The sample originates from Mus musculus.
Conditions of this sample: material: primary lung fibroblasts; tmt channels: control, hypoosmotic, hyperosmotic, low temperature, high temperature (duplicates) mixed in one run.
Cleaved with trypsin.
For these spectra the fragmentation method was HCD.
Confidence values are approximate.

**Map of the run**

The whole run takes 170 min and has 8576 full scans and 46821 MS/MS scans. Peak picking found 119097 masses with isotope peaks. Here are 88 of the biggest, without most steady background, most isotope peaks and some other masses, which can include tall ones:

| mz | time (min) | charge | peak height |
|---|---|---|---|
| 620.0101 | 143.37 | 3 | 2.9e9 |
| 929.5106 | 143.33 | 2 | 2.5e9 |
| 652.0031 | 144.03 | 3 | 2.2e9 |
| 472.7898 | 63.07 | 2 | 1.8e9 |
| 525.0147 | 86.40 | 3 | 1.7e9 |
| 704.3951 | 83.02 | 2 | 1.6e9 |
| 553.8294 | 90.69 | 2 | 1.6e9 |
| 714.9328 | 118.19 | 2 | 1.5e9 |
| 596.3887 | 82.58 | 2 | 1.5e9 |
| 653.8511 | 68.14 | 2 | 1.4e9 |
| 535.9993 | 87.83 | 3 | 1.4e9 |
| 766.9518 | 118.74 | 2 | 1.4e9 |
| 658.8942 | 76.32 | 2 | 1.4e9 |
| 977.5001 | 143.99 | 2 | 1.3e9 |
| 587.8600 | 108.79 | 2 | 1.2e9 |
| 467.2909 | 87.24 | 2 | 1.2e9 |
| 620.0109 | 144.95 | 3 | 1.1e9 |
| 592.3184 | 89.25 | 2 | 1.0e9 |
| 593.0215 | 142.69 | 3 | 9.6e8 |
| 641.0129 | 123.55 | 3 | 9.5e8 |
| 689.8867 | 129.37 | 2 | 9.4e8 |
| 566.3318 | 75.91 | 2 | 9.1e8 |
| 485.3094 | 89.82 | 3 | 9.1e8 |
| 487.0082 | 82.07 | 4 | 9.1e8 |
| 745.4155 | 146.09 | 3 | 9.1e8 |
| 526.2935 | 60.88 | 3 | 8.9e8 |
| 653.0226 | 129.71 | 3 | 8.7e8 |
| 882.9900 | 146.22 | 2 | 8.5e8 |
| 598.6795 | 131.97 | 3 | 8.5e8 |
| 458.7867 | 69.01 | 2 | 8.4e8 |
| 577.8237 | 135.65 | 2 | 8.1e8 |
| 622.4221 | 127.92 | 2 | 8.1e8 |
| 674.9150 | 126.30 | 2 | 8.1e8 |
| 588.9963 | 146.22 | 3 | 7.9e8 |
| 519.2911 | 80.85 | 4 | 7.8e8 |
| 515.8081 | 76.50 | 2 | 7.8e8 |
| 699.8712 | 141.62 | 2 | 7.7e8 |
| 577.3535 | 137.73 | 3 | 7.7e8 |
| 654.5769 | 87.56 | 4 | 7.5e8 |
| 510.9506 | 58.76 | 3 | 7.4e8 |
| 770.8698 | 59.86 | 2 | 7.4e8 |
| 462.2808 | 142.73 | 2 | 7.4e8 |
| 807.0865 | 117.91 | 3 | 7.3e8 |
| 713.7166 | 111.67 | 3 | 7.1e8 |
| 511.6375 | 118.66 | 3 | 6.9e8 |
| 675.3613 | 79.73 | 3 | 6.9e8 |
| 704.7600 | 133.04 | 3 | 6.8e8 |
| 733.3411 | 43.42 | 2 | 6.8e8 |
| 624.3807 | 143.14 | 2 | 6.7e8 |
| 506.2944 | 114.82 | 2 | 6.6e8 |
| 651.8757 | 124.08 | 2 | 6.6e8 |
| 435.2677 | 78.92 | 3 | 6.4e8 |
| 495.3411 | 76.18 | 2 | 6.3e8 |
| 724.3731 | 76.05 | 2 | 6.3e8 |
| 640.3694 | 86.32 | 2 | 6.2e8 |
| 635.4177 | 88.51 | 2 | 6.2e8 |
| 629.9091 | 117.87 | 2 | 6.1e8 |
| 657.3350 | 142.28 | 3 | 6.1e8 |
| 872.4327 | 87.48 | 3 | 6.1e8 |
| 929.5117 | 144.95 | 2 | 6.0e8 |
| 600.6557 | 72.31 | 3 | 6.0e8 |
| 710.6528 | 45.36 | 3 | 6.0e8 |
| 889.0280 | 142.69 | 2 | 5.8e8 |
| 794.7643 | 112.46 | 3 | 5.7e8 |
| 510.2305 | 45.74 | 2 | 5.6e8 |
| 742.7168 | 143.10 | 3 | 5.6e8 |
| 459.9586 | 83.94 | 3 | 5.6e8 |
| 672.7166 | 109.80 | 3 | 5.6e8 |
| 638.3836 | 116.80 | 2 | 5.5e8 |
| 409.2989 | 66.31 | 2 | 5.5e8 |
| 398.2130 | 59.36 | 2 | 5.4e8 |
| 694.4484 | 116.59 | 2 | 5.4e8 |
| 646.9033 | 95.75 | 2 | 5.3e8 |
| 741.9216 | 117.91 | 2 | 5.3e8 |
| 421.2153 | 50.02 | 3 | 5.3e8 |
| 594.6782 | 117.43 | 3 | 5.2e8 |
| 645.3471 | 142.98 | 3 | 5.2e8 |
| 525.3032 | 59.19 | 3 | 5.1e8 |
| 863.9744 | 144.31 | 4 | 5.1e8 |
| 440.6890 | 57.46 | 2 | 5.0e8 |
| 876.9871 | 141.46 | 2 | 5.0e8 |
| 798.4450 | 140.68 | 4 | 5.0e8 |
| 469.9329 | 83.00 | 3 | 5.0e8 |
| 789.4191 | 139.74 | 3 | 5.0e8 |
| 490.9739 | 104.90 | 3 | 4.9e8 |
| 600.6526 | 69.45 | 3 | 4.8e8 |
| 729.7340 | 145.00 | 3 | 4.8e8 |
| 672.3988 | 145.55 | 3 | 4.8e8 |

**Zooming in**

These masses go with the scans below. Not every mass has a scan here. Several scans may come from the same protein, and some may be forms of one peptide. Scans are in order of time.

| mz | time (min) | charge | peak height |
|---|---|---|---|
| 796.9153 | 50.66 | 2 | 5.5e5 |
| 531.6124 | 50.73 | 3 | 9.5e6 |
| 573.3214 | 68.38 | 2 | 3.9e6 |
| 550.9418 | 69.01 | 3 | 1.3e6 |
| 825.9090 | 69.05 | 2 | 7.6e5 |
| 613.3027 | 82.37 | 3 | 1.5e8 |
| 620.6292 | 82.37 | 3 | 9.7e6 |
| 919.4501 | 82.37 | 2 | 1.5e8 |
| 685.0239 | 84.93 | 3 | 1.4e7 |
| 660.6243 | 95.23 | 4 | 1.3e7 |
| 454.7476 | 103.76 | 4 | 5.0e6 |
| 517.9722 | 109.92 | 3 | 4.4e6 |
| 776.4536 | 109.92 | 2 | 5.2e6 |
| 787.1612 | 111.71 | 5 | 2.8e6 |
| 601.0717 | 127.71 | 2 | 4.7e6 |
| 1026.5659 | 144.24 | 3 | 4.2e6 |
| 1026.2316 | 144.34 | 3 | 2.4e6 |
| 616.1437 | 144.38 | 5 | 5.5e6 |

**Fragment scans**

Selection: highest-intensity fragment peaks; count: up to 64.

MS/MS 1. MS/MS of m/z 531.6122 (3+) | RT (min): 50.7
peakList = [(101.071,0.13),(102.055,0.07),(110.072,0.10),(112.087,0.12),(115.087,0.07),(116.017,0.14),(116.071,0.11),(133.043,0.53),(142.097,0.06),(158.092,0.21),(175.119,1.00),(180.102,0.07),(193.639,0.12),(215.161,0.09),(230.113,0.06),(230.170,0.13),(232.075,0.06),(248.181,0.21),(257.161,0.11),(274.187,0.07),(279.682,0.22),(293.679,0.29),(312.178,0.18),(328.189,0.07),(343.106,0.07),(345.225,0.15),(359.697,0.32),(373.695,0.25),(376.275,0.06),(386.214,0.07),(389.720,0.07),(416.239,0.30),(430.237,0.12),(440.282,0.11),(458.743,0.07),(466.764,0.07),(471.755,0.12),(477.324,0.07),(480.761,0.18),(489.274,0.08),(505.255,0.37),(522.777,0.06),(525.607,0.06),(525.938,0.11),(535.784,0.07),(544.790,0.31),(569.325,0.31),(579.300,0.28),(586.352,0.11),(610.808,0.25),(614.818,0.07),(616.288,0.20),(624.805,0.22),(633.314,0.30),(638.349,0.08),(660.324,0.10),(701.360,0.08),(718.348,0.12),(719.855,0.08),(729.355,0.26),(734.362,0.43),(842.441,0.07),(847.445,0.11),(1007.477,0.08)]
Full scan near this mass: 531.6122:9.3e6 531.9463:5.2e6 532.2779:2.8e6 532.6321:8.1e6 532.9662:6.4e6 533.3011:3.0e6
Sequence: (tmt)-RAEC(cam)LTQC(cam)AVR
Match confidence: confident
From: Prolyl 3-hydroxylase 3 (P3h3, Q8CG70)
Ion assignments: 175.119 (y1), 133.043 (imm(C(cam))), 734.362 (y6), 505.255 (y4), 544.790 (b7 2+), 569.325 (b3-NH3), 633.314 (y5), 293.679 (b3 2+), 729.355 (b4-NH3), 373.695 (b4 2+), 624.805 (b8 2+), 158.092 (y1-NH3), 616.288 (y5-NH3), 480.761 (b6 2+), 345.225 (y3), 101.071 (imm(Q)), 230.170 (cleaved tag), 193.639 (b1 2+), 471.755 (b6-H2O 2+), 112.087 (imm(R-NH3)), 430.237 (b5 2+), 440.282 (b2-NH3), 586.352 (b3), 525.938 (parent-NH3 3+), 257.161 (y2-NH3), 847.445 (y7), 660.324 (b9 2+), 1007.477 (y8), 102.055 (imm(E)), 274.187 (y2), 842.441 (b5-NH3), 535.784 (b7-H2O 2+), 230.113 (internal-TQ), 232.075 (internal-C(cam)A), 525.607 (parent-H2O 3+)

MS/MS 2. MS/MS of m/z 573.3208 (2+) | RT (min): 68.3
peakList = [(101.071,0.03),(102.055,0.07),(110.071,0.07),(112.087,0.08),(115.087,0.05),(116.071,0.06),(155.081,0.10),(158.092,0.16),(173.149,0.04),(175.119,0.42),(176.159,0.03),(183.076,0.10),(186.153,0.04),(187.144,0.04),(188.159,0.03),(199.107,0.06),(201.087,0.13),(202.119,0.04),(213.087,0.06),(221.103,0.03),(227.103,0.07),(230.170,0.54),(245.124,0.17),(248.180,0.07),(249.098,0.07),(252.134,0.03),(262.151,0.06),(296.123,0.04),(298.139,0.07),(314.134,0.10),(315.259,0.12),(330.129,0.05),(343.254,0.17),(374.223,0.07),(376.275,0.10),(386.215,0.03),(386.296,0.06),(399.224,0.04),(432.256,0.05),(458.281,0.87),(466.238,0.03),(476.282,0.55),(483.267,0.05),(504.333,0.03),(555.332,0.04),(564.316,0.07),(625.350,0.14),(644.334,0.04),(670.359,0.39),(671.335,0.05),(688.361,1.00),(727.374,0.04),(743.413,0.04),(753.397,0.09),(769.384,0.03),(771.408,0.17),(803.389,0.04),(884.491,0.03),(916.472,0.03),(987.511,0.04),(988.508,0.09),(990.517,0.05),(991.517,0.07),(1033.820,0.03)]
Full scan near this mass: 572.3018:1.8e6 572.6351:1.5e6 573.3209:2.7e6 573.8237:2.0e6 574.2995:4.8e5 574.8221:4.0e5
Sequence: (tmt)-LDPDTISR
Match confidence: confident
From: Prolyl 4-hydroxylase subunit alpha-2 (P4ha2, Q60716)
Ion assignments: 688.361 (y6), 458.281 (b2), 476.282 (y4), 230.170 (cleaved tag), 175.119 (y1), 670.359 (b4), 771.408 (b5), 343.254 (b1), 245.124 (y2-NH3), 158.092 (y1-NH3), 315.259 (a1), 314.134 (internal-PDT), 753.397 (b5-H2O), 112.087 (imm(R-NH3)), 564.316 (parent-H2O 2+), 213.087 (internal-DP), 262.151 (y2), 671.335 (y6-NH3), 296.123 (internal-PDT-H2O), 743.413 (a5), 803.389 (y7), 555.332 (b3), 884.491 (b6)

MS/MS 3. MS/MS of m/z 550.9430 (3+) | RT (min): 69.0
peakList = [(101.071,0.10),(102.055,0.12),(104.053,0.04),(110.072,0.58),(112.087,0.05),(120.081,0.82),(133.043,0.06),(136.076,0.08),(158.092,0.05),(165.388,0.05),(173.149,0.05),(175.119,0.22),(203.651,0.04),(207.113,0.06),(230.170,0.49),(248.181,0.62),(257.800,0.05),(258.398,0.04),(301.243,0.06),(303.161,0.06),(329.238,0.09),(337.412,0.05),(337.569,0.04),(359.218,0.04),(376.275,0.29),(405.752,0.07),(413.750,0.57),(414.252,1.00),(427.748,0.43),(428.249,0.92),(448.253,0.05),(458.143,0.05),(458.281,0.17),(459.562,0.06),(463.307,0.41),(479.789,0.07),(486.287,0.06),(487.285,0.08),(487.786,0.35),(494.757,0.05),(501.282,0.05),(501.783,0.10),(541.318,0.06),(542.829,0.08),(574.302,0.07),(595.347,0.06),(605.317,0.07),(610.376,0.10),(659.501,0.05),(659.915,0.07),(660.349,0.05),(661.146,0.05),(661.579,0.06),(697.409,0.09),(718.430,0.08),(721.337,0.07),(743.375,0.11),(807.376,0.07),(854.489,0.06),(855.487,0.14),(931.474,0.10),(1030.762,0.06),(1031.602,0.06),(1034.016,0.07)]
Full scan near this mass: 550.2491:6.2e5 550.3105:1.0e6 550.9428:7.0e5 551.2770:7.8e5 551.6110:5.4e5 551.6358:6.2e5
Sequence: (tmt)-VEM(ox)SDM(ox)SFSK(tmt)
Match confidence: confident
From: Beta-2-microglobulin (B2m, P01887)
Ion assignments: 120.081 (imm(F)), 230.170 (cleaved tag), 463.307 (y2), 376.275 (y1), 458.281 (b2), 102.055 (imm(E)), 743.375 (b5-CH4SO), 610.376 (y3), 697.409 (y4), 329.238 (b1), 807.376 (b5), 605.317 (b3), 301.243 (a1), 541.318 (b3-CH4SO), 104.053 (imm(M))

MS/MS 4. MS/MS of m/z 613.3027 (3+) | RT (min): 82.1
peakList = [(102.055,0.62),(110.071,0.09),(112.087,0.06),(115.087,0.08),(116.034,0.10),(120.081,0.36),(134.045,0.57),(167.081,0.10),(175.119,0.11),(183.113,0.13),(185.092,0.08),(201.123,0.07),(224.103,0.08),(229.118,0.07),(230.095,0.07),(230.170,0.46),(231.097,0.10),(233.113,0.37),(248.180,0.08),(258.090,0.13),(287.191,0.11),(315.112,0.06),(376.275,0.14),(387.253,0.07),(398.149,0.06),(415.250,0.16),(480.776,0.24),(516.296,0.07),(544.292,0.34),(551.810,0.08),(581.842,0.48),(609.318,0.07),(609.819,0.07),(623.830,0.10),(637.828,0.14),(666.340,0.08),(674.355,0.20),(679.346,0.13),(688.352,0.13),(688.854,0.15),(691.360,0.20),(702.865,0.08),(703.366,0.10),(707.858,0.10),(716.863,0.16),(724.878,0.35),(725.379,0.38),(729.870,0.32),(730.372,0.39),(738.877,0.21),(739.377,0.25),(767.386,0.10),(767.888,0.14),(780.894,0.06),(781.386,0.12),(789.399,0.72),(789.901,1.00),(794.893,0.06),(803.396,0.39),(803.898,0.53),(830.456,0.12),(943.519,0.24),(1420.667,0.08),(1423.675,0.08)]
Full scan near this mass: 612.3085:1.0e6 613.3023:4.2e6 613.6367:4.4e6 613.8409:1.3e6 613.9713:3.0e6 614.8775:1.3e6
Sequence: (tmt)-GQEFLRPC(cam)GTTEVD
Match confidence: confident
From: Prolyl 4-hydroxylase subunit alpha-2 (P4ha2, Q60716)
Ion assignments: 102.055 (imm(E)), 134.045 (y1), 803.898 (b12 2+ M+1), 230.170 (cleaved tag), 730.372 (b11-H2O 2+ M+1), 803.396 (b12 2+), 233.113 (y2), 120.081 (imm(F)), 544.292 (b3), 729.870 (b11-H2O 2+), 739.377 (b11 2+ M+1), 480.776 (b6 2+), 943.519 (b6-NH3), 738.877 (b11 2+), 691.360 (b4), 415.250 (b2), 688.854 (b10 2+ M+1), 637.828 (b9 2+), 679.346 (b10-H2O 2+), 688.352 (b10 2+), 287.191 (b1), 116.034 (y1-H2O), 609.819 (b8 2+ M+1), 609.318 (b8 2+), 387.253 (a2), 516.296 (a3), 315.112 (internal-PC(cam)G), 112.087 (imm(R-NH3))

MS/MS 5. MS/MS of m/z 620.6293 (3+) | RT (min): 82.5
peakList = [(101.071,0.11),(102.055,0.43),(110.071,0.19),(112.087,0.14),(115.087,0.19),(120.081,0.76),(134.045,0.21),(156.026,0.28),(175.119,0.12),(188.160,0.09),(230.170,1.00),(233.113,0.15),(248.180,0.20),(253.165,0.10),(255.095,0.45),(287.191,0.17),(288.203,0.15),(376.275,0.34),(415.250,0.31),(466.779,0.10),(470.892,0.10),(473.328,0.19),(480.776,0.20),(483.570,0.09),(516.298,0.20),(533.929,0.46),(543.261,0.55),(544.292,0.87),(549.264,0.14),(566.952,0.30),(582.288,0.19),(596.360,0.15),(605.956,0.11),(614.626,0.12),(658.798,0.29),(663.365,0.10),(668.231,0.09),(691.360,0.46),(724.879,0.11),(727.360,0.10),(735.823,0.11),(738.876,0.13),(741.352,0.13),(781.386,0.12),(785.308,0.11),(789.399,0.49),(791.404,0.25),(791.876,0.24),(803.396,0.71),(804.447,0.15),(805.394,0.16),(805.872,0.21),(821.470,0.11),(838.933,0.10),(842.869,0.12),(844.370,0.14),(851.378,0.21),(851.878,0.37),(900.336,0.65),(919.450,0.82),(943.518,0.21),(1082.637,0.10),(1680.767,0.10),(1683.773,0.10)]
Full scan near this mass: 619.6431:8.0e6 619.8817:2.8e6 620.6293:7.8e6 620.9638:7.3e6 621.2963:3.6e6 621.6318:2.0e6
Relative to scan 4, this peptide measures about 21.98 Da heavier. Shared peaks include that scan's b1, b2, b3, b4, b6 2+, b11 2+ and b12 2+. Moved by the same mass: that scan's y1 to 156.026, y2 to 255.095.
Sequence: (tmt)-GQEFLRPC(cam)GTTEVD plus a sodium ion in place of a proton (+21.982 Da), site not determined
Match confidence: fairly confident
From: Prolyl 4-hydroxylase subunit alpha-2 (P4ha2, Q60716)
Ion assignments: 230.170 (cleaved tag), 544.292 (b3), 120.081 (imm(F)), 803.396 (b12 2+), 900.336 (y8), 691.360 (b4), 255.095 (y2), 102.055 (imm(E)), 415.250 (b2), 658.798 (y11 2+), 156.026 (y1), 943.518 (b6-NH3), 480.776 (b6 2+), 516.298 (a3), 287.191 (b1), 804.447 (b5), 112.087 (imm(R-NH3)), 738.876 (b11 2+), 614.626 (parent-H2O 3+), 101.071 (imm(Q)), 663.365 (a4)

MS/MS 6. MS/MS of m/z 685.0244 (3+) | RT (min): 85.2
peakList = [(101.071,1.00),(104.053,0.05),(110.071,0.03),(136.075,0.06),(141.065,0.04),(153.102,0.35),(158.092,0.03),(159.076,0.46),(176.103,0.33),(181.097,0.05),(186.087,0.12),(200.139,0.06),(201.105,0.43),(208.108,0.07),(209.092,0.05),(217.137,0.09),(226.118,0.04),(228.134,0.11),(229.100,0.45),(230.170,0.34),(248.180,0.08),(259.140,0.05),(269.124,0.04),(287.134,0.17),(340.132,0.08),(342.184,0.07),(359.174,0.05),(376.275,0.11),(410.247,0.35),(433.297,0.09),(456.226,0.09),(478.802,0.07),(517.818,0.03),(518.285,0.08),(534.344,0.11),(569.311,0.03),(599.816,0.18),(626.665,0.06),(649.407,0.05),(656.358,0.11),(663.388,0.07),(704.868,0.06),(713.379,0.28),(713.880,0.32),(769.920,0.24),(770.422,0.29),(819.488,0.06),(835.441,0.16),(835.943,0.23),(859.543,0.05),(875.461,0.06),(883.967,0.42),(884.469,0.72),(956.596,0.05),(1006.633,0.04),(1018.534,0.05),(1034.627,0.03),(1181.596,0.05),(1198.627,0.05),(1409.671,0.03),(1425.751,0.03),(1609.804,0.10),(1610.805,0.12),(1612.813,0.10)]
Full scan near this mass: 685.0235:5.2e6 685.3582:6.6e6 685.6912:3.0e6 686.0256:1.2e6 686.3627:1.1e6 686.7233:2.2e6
Sequence: TGQPMINLYTDRETGK(tmt)
Match confidence: confident
From: RNA-binding protein FUS (Fus, P56959)
Ion assignments: 101.071 (imm(Q)), 884.469 (y13 2+ M+1), 159.076 (b2), 883.967 (y13 2+), 410.247 (y5 2+), 230.170 (cleaved tag), 713.880 (y10 2+ M+1), 770.422 (y11 2+ M+1), 713.379 (y10 2+), 769.920 (y11 2+), 835.943 (y12 2+ M+1), 599.816 (y8 2+), 287.134 (b3), 835.441 (y12 2+), 534.344 (y3), 656.358 (y9 2+), 376.275 (y1), 433.297 (y2), 456.226 (internal-PMIN), 518.285 (y7 2+), 342.184 (internal-PMI), 663.388 (y4), 704.868 (y10-NH3 2+), 819.488 (y5), 136.075 (imm(Y)), 875.461 (y13-NH3 2+), 359.174 (internal-MIN), 1181.596 (y8-NH3), 1018.534 (y7-NH3), 1198.627 (y8), 259.140 (a3), 104.053 (imm(M)), 141.065 (b2-H2O), 269.124 (b3-H2O), 1425.751 (y10), 569.311 (internal-PMINL)

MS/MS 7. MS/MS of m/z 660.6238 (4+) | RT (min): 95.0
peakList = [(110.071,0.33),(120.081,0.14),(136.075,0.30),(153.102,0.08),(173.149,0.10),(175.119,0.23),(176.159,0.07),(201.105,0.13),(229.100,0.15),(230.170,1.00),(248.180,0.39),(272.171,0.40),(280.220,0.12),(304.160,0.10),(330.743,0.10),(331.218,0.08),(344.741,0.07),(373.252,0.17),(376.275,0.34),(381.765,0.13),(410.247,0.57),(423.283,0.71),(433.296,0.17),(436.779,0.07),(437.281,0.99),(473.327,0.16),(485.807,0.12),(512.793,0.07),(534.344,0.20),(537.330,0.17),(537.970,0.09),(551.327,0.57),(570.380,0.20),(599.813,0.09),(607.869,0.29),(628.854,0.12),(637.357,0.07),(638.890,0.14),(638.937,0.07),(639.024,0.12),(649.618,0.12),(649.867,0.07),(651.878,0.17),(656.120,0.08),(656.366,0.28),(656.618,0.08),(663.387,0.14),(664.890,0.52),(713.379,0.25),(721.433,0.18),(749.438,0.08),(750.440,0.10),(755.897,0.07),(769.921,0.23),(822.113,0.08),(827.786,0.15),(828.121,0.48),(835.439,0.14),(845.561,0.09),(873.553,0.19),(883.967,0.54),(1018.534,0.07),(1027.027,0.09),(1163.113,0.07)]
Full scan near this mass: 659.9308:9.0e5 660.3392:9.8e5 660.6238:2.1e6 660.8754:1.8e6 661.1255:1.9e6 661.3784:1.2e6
Against scan 6, the neutral mass is about 586.41 Da heavier. The peaks in common include that scan's y3, y4, y5 2+, y8 2+, y10 2+, y11 2+, y12 2+ and y13 2+. Shifted by that mass: scan 6's b3 to 873.553 (b4 here).
Sequence: (tmt)-K(tmt)TGQPMINLYTDRETGK(tmt)
Match confidence: confident
From: RNA-binding protein FUS (Fus, P56959)
Ion assignments: 230.170 (cleaved tag), 437.281 (b4 2+), 551.327 (b6 2+), 410.247 (y5 2+), 883.967 (y13 2+), 664.890 (b8 2+), 376.275 (y1), 136.075 (imm(Y)), 607.869 (b7 2+), 713.379 (y10 2+), 769.921 (y11 2+), 534.344 (y3), 873.553 (b4), 721.433 (b9 2+), 433.296 (y2), 373.252 (b3 2+), 229.100 (internal-PM), 835.439 (y12 2+), 663.387 (y4), 201.105 (internal-PM-CO), 485.807 (b5 2+), 599.813 (y8 2+), 1027.027 (y16 2+), 845.561 (a4), 656.120 (parent-H2O 4+), 344.741 (b2 2+), 1018.534 (y7-NH3)

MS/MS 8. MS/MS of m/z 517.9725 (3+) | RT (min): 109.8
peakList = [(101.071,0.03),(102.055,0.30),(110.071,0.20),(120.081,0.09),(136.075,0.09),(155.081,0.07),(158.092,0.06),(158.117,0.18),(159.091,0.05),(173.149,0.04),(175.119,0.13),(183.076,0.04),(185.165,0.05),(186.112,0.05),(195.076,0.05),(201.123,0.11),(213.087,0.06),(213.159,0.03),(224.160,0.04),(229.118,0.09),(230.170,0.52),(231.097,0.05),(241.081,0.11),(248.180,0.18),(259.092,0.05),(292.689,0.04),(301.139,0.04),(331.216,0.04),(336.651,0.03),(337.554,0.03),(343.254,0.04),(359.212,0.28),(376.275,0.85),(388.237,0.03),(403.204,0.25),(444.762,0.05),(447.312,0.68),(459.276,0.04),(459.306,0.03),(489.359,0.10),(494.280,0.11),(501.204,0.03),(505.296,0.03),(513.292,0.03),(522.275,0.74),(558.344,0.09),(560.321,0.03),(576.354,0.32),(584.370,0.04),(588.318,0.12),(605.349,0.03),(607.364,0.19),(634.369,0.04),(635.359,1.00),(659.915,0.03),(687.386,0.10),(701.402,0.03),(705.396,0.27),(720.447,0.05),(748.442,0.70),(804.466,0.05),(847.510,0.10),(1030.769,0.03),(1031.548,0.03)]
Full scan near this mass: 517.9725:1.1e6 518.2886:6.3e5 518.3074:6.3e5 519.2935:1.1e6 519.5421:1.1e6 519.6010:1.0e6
Sequence: (tmt)-EYILVEEAK(tmt)
Match confidence: confident
From: Prolyl 4-hydroxylase subunit alpha-2 (P4ha2, Q60716)
Ion assignments: 635.359 (b3), 376.275 (y1), 522.275 (b2), 748.442 (b4), 447.312 (y2), 230.170 (cleaved tag), 576.354 (y3), 102.055 (imm(E)), 359.212 (b1), 705.396 (y4), 607.364 (a3), 241.081 (internal-EE-H2O), 494.280 (a2), 201.123 (internal-VE-CO), 687.386 (y4-H2O), 847.510 (b5), 136.075 (imm(Y)), 558.344 (y3-H2O), 229.118 (internal-VE), 720.447 (a4), 804.466 (y5), 231.097 (internal-EE-CO), 185.165 (internal-LV-CO), 259.092 (internal-EE), 331.216 (a1), 459.276 (y6 2+), 224.160 (y2 2+), 213.159 (internal-LV)

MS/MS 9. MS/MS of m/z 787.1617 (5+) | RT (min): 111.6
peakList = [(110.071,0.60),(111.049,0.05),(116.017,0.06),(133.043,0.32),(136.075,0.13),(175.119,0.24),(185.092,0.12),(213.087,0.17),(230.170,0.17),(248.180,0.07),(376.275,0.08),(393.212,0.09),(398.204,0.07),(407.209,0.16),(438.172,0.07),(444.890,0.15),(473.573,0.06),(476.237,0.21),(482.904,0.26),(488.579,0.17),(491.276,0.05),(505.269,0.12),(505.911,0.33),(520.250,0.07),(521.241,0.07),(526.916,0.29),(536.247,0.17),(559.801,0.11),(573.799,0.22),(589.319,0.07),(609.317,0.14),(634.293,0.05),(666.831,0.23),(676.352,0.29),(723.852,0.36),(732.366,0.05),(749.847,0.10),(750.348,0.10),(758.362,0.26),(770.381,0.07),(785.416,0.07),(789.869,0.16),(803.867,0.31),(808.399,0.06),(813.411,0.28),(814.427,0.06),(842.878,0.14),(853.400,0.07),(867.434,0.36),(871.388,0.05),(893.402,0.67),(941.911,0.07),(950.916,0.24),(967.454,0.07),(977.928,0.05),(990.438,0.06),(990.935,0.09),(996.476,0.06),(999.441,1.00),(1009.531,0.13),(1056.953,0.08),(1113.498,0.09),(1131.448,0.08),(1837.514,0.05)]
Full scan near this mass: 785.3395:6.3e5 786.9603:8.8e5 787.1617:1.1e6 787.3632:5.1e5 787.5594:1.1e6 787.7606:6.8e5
Sequence: (tmt)-MDLSHPVHADNC(cam)VLDPDTGEC(cam)WREPPAYTYR at M+1
Match confidence: confident
From: Prolyl 3-hydroxylase 3 (P3h3, Q8CG70)
Ion assignments: 999.441 (y16 2+), 893.402 (y14 2+), 110.071 (imm(H)), 723.852 (b11 2+), 867.434 (y7), 133.043 (imm(C(cam))), 803.867 (b12 2+), 676.352 (b4), 813.411 (b5), 482.904 (b11 3+), 175.119 (y1), 950.916 (y15 2+), 666.831 (b10 2+), 573.799 (b8 2+), 476.237 (b2), 536.247 (b12 3+), 213.087 (internal-DP), 230.170 (cleaved tag), 407.209 (b5 2+), 444.890 (b10 3+), 842.878 (y13 2+), 609.317 (b9 2+), 1009.531 (b7), 136.075 (imm(Y)), 505.269 (b7 2+), 185.092 (internal-DP-CO), 750.348 (y11 2+ M+1), 749.847 (y11 2+), 1113.498 (y18 2+), 990.935 (y16-NH3 2+), 1056.953 (y17 2+), 438.172 (internal-HADN), 520.250 (internal-PVHAD), 589.319 (b3), 785.416 (a5), 770.381 (y6), 853.400 (b13 2+), 967.454 (b15 2+), 941.911 (y15-H2O 2+), 398.204 (b5-H2O 2+), 990.438 (y16-H2O 2+), 996.476 (y8), 634.293 (internal-PVHADN)

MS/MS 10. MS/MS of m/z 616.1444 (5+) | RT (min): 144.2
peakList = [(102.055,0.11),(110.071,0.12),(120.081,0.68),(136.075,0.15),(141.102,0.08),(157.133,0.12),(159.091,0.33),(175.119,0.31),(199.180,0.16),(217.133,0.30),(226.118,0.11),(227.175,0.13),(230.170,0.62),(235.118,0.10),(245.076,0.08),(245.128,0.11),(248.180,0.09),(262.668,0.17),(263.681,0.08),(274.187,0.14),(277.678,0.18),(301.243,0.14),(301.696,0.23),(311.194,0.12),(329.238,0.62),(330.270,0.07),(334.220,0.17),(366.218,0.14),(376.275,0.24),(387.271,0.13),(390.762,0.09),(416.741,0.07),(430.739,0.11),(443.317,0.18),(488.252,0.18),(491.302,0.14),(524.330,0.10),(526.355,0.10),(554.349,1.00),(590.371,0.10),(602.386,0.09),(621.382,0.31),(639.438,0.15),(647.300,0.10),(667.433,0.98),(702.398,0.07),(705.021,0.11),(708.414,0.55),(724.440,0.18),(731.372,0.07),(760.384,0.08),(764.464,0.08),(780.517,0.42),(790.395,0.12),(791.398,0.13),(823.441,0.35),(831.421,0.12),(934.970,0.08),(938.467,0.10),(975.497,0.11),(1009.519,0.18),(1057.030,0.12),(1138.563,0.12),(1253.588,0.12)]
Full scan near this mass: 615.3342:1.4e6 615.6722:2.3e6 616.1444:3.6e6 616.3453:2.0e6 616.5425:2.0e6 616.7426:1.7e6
Sequence: (tmt)-VPQLLIAPFK(tmt)EEDEWDSPHIVR
Match confidence: confident
From: Prolyl 4-hydroxylase subunit alpha-2 (P4ha2, Q60716)
Ion assignments: 554.349 (b3), 667.433 (b4), 120.081 (imm(F)), 230.170 (cleaved tag), 329.238 (b1), 708.414 (y6), 780.517 (b5), 823.441 (y7), 159.091 (imm(W)), 621.382 (y5), 175.119 (y1), 217.133 (internal-PF-CO), 1009.519 (y8), 262.668 (y4 2+), 199.180 (internal-LL-CO), 639.438 (a4), 274.187 (y2), 301.243 (a1), 387.271 (y3), 227.175 (internal-LL), 311.194 (y5 2+), 1253.588 (y10), 1138.563 (y9), 1057.030 (y15 2+), 110.071 (imm(H)), 226.118 (internal-PQ), 705.021 (y15 3+), 245.128 (internal-PF), 975.497 (internal-PFK(tmt)EED), 102.055 (imm(E)), 235.118 (internal-PH), 526.355 (a3), 524.330 (y4), 602.386 (internal-PFK(tmt)), 245.076 (internal-ED), 934.970 (y13 2+), 731.372 (internal-K(tmt)EED)

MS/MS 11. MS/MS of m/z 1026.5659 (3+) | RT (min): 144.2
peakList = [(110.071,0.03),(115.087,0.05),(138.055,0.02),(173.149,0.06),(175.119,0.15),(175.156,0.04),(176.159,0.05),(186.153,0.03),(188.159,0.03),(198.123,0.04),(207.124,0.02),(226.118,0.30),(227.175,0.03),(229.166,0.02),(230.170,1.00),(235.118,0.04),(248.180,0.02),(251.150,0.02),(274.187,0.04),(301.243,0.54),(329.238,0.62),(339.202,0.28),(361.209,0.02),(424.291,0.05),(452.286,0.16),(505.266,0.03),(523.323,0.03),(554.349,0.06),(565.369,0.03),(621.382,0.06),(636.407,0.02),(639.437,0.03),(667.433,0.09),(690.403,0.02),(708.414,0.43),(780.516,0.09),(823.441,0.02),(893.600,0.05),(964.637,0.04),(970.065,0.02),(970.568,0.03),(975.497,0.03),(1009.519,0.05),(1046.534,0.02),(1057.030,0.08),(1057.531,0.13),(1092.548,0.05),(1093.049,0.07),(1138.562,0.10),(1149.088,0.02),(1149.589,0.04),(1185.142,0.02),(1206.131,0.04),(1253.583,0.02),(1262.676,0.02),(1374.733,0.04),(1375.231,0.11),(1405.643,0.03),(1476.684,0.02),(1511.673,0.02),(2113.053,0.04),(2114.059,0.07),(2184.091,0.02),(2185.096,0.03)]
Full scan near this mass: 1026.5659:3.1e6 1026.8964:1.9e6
Sequence: (tmt)-VPQLLIAPFK(tmt)EEDEWDSPHIVR at M+1
Match confidence: confident
From: Prolyl 4-hydroxylase subunit alpha-2 (P4ha2, Q60716)
Ion assignments: 230.170 (cleaved tag), 329.238 (b1), 301.243 (a1), 708.414 (y6), 226.118 (internal-PQ), 339.202 (internal-PQL), 452.286 (internal-PQLL), 175.119 (y1), 1057.531 (y15 2+ M+1), 1375.231 (y21 2+ M+1), 1138.562 (y9), 780.516 (b5), 667.433 (b4), 1057.030 (y15 2+), 1093.049 (y16 2+ M+1), 2114.059 (y15 M+1), 554.349 (b3), 621.382 (y5), 893.600 (b6), 1009.519 (y8), 1092.548 (y16 2+), 2113.053 (y15), 198.123 (internal-PQ-CO), 274.187 (y2), 1149.589 (y17 2+ M+1), 1374.733 (y21 2+), 964.637 (b7), 235.118 (internal-PH), 565.369 (internal-PQLLI), 975.497 (internal-PFK(tmt)EED), 2185.096 (y16 M+1), 227.175 (internal-LL), 110.071 (imm(H)), 505.266 (y8 2+), 970.568 (b13 2+ M+1), 639.437 (a4), 1253.583 (y10), 1511.673 (y12), 207.124 (internal-PH-CO), 251.150 (internal-HI), 2184.091 (y16), 823.441 (y7), 636.407 (internal-PQLLIA), 690.403 (y6-H2O), 1185.142 (b16 2+), 1149.088 (y17 2+), 970.065 (b13 2+)

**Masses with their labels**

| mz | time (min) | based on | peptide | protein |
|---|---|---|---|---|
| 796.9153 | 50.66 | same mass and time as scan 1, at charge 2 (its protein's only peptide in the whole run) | (tmt)-RAEC(cam)LTQC(cam)AVR | P3h3 (rests on one peptide) |
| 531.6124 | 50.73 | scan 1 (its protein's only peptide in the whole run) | (tmt)-RAEC(cam)LTQC(cam)AVR | P3h3 (rests on one peptide) |
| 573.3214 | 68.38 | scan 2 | (tmt)-LDPDTISR | P4ha2 |
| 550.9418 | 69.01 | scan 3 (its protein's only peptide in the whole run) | (tmt)-VEM(ox)SDM(ox)SFSK(tmt) | B2m (rests on one peptide) |
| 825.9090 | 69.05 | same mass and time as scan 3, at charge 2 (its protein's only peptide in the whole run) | (tmt)-VEM(ox)SDM(ox)SFSK(tmt) | B2m (rests on one peptide) |
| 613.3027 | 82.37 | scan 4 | (tmt)-GQEFLRPC(cam)GTTEVD | P4ha2 |
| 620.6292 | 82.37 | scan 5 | (tmt)-GQEFLRPC(cam)GTTEVD and a sodium ion in place of a proton (+21.982 Da), position not fixed by the fragments | P4ha2 |
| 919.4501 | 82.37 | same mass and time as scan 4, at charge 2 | (tmt)-GQEFLRPC(cam)GTTEVD | P4ha2 |
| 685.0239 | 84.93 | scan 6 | TGQPMINLYTDRETGK(tmt) | Fus |
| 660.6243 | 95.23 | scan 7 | (tmt)-K(tmt)TGQPMINLYTDRETGK(tmt) | Fus |
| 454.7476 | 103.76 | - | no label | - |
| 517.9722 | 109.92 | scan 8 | (tmt)-EYILVEEAK(tmt) | P4ha2 |
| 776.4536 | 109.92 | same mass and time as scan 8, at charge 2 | (tmt)-EYILVEEAK(tmt) | P4ha2 |
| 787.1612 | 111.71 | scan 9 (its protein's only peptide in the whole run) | (tmt)-MDLSHPVHADNC(cam)VLDPDTGEC(cam)WREPPAYTYR at M+1 | P3h3 (rests on one peptide) |
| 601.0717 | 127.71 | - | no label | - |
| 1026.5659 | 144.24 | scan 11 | (tmt)-VPQLLIAPFK(tmt)EEDEWDSPHIVR at M+1 | P4ha2 |
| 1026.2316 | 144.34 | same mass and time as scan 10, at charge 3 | (tmt)-VPQLLIAPFK(tmt)EEDEWDSPHIVR | P4ha2 |
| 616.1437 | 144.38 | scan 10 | (tmt)-VPQLLIAPFK(tmt)EEDEWDSPHIVR | P4ha2 |

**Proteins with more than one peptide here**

- Scans 1 and 9: 2 peptides of Prolyl 3-hydroxylase 3 (P3h3, Q8CG70). These scans cover residues 119-129 and 573-603 of its 732 residues.
- Scans 2, 4, 5, 8, 10 and 11: 4 peptides of Prolyl 4-hydroxylase subunit alpha-2 (P4ha2, Q60716). These scans cover residues 48-56, 147-154, 321-342 and 524-537 of its 537 residues.
- Scans 6 and 7: 2 peptides of RNA-binding protein FUS (Fus, P56959). These scans cover residues 309-325 of its 518 residues.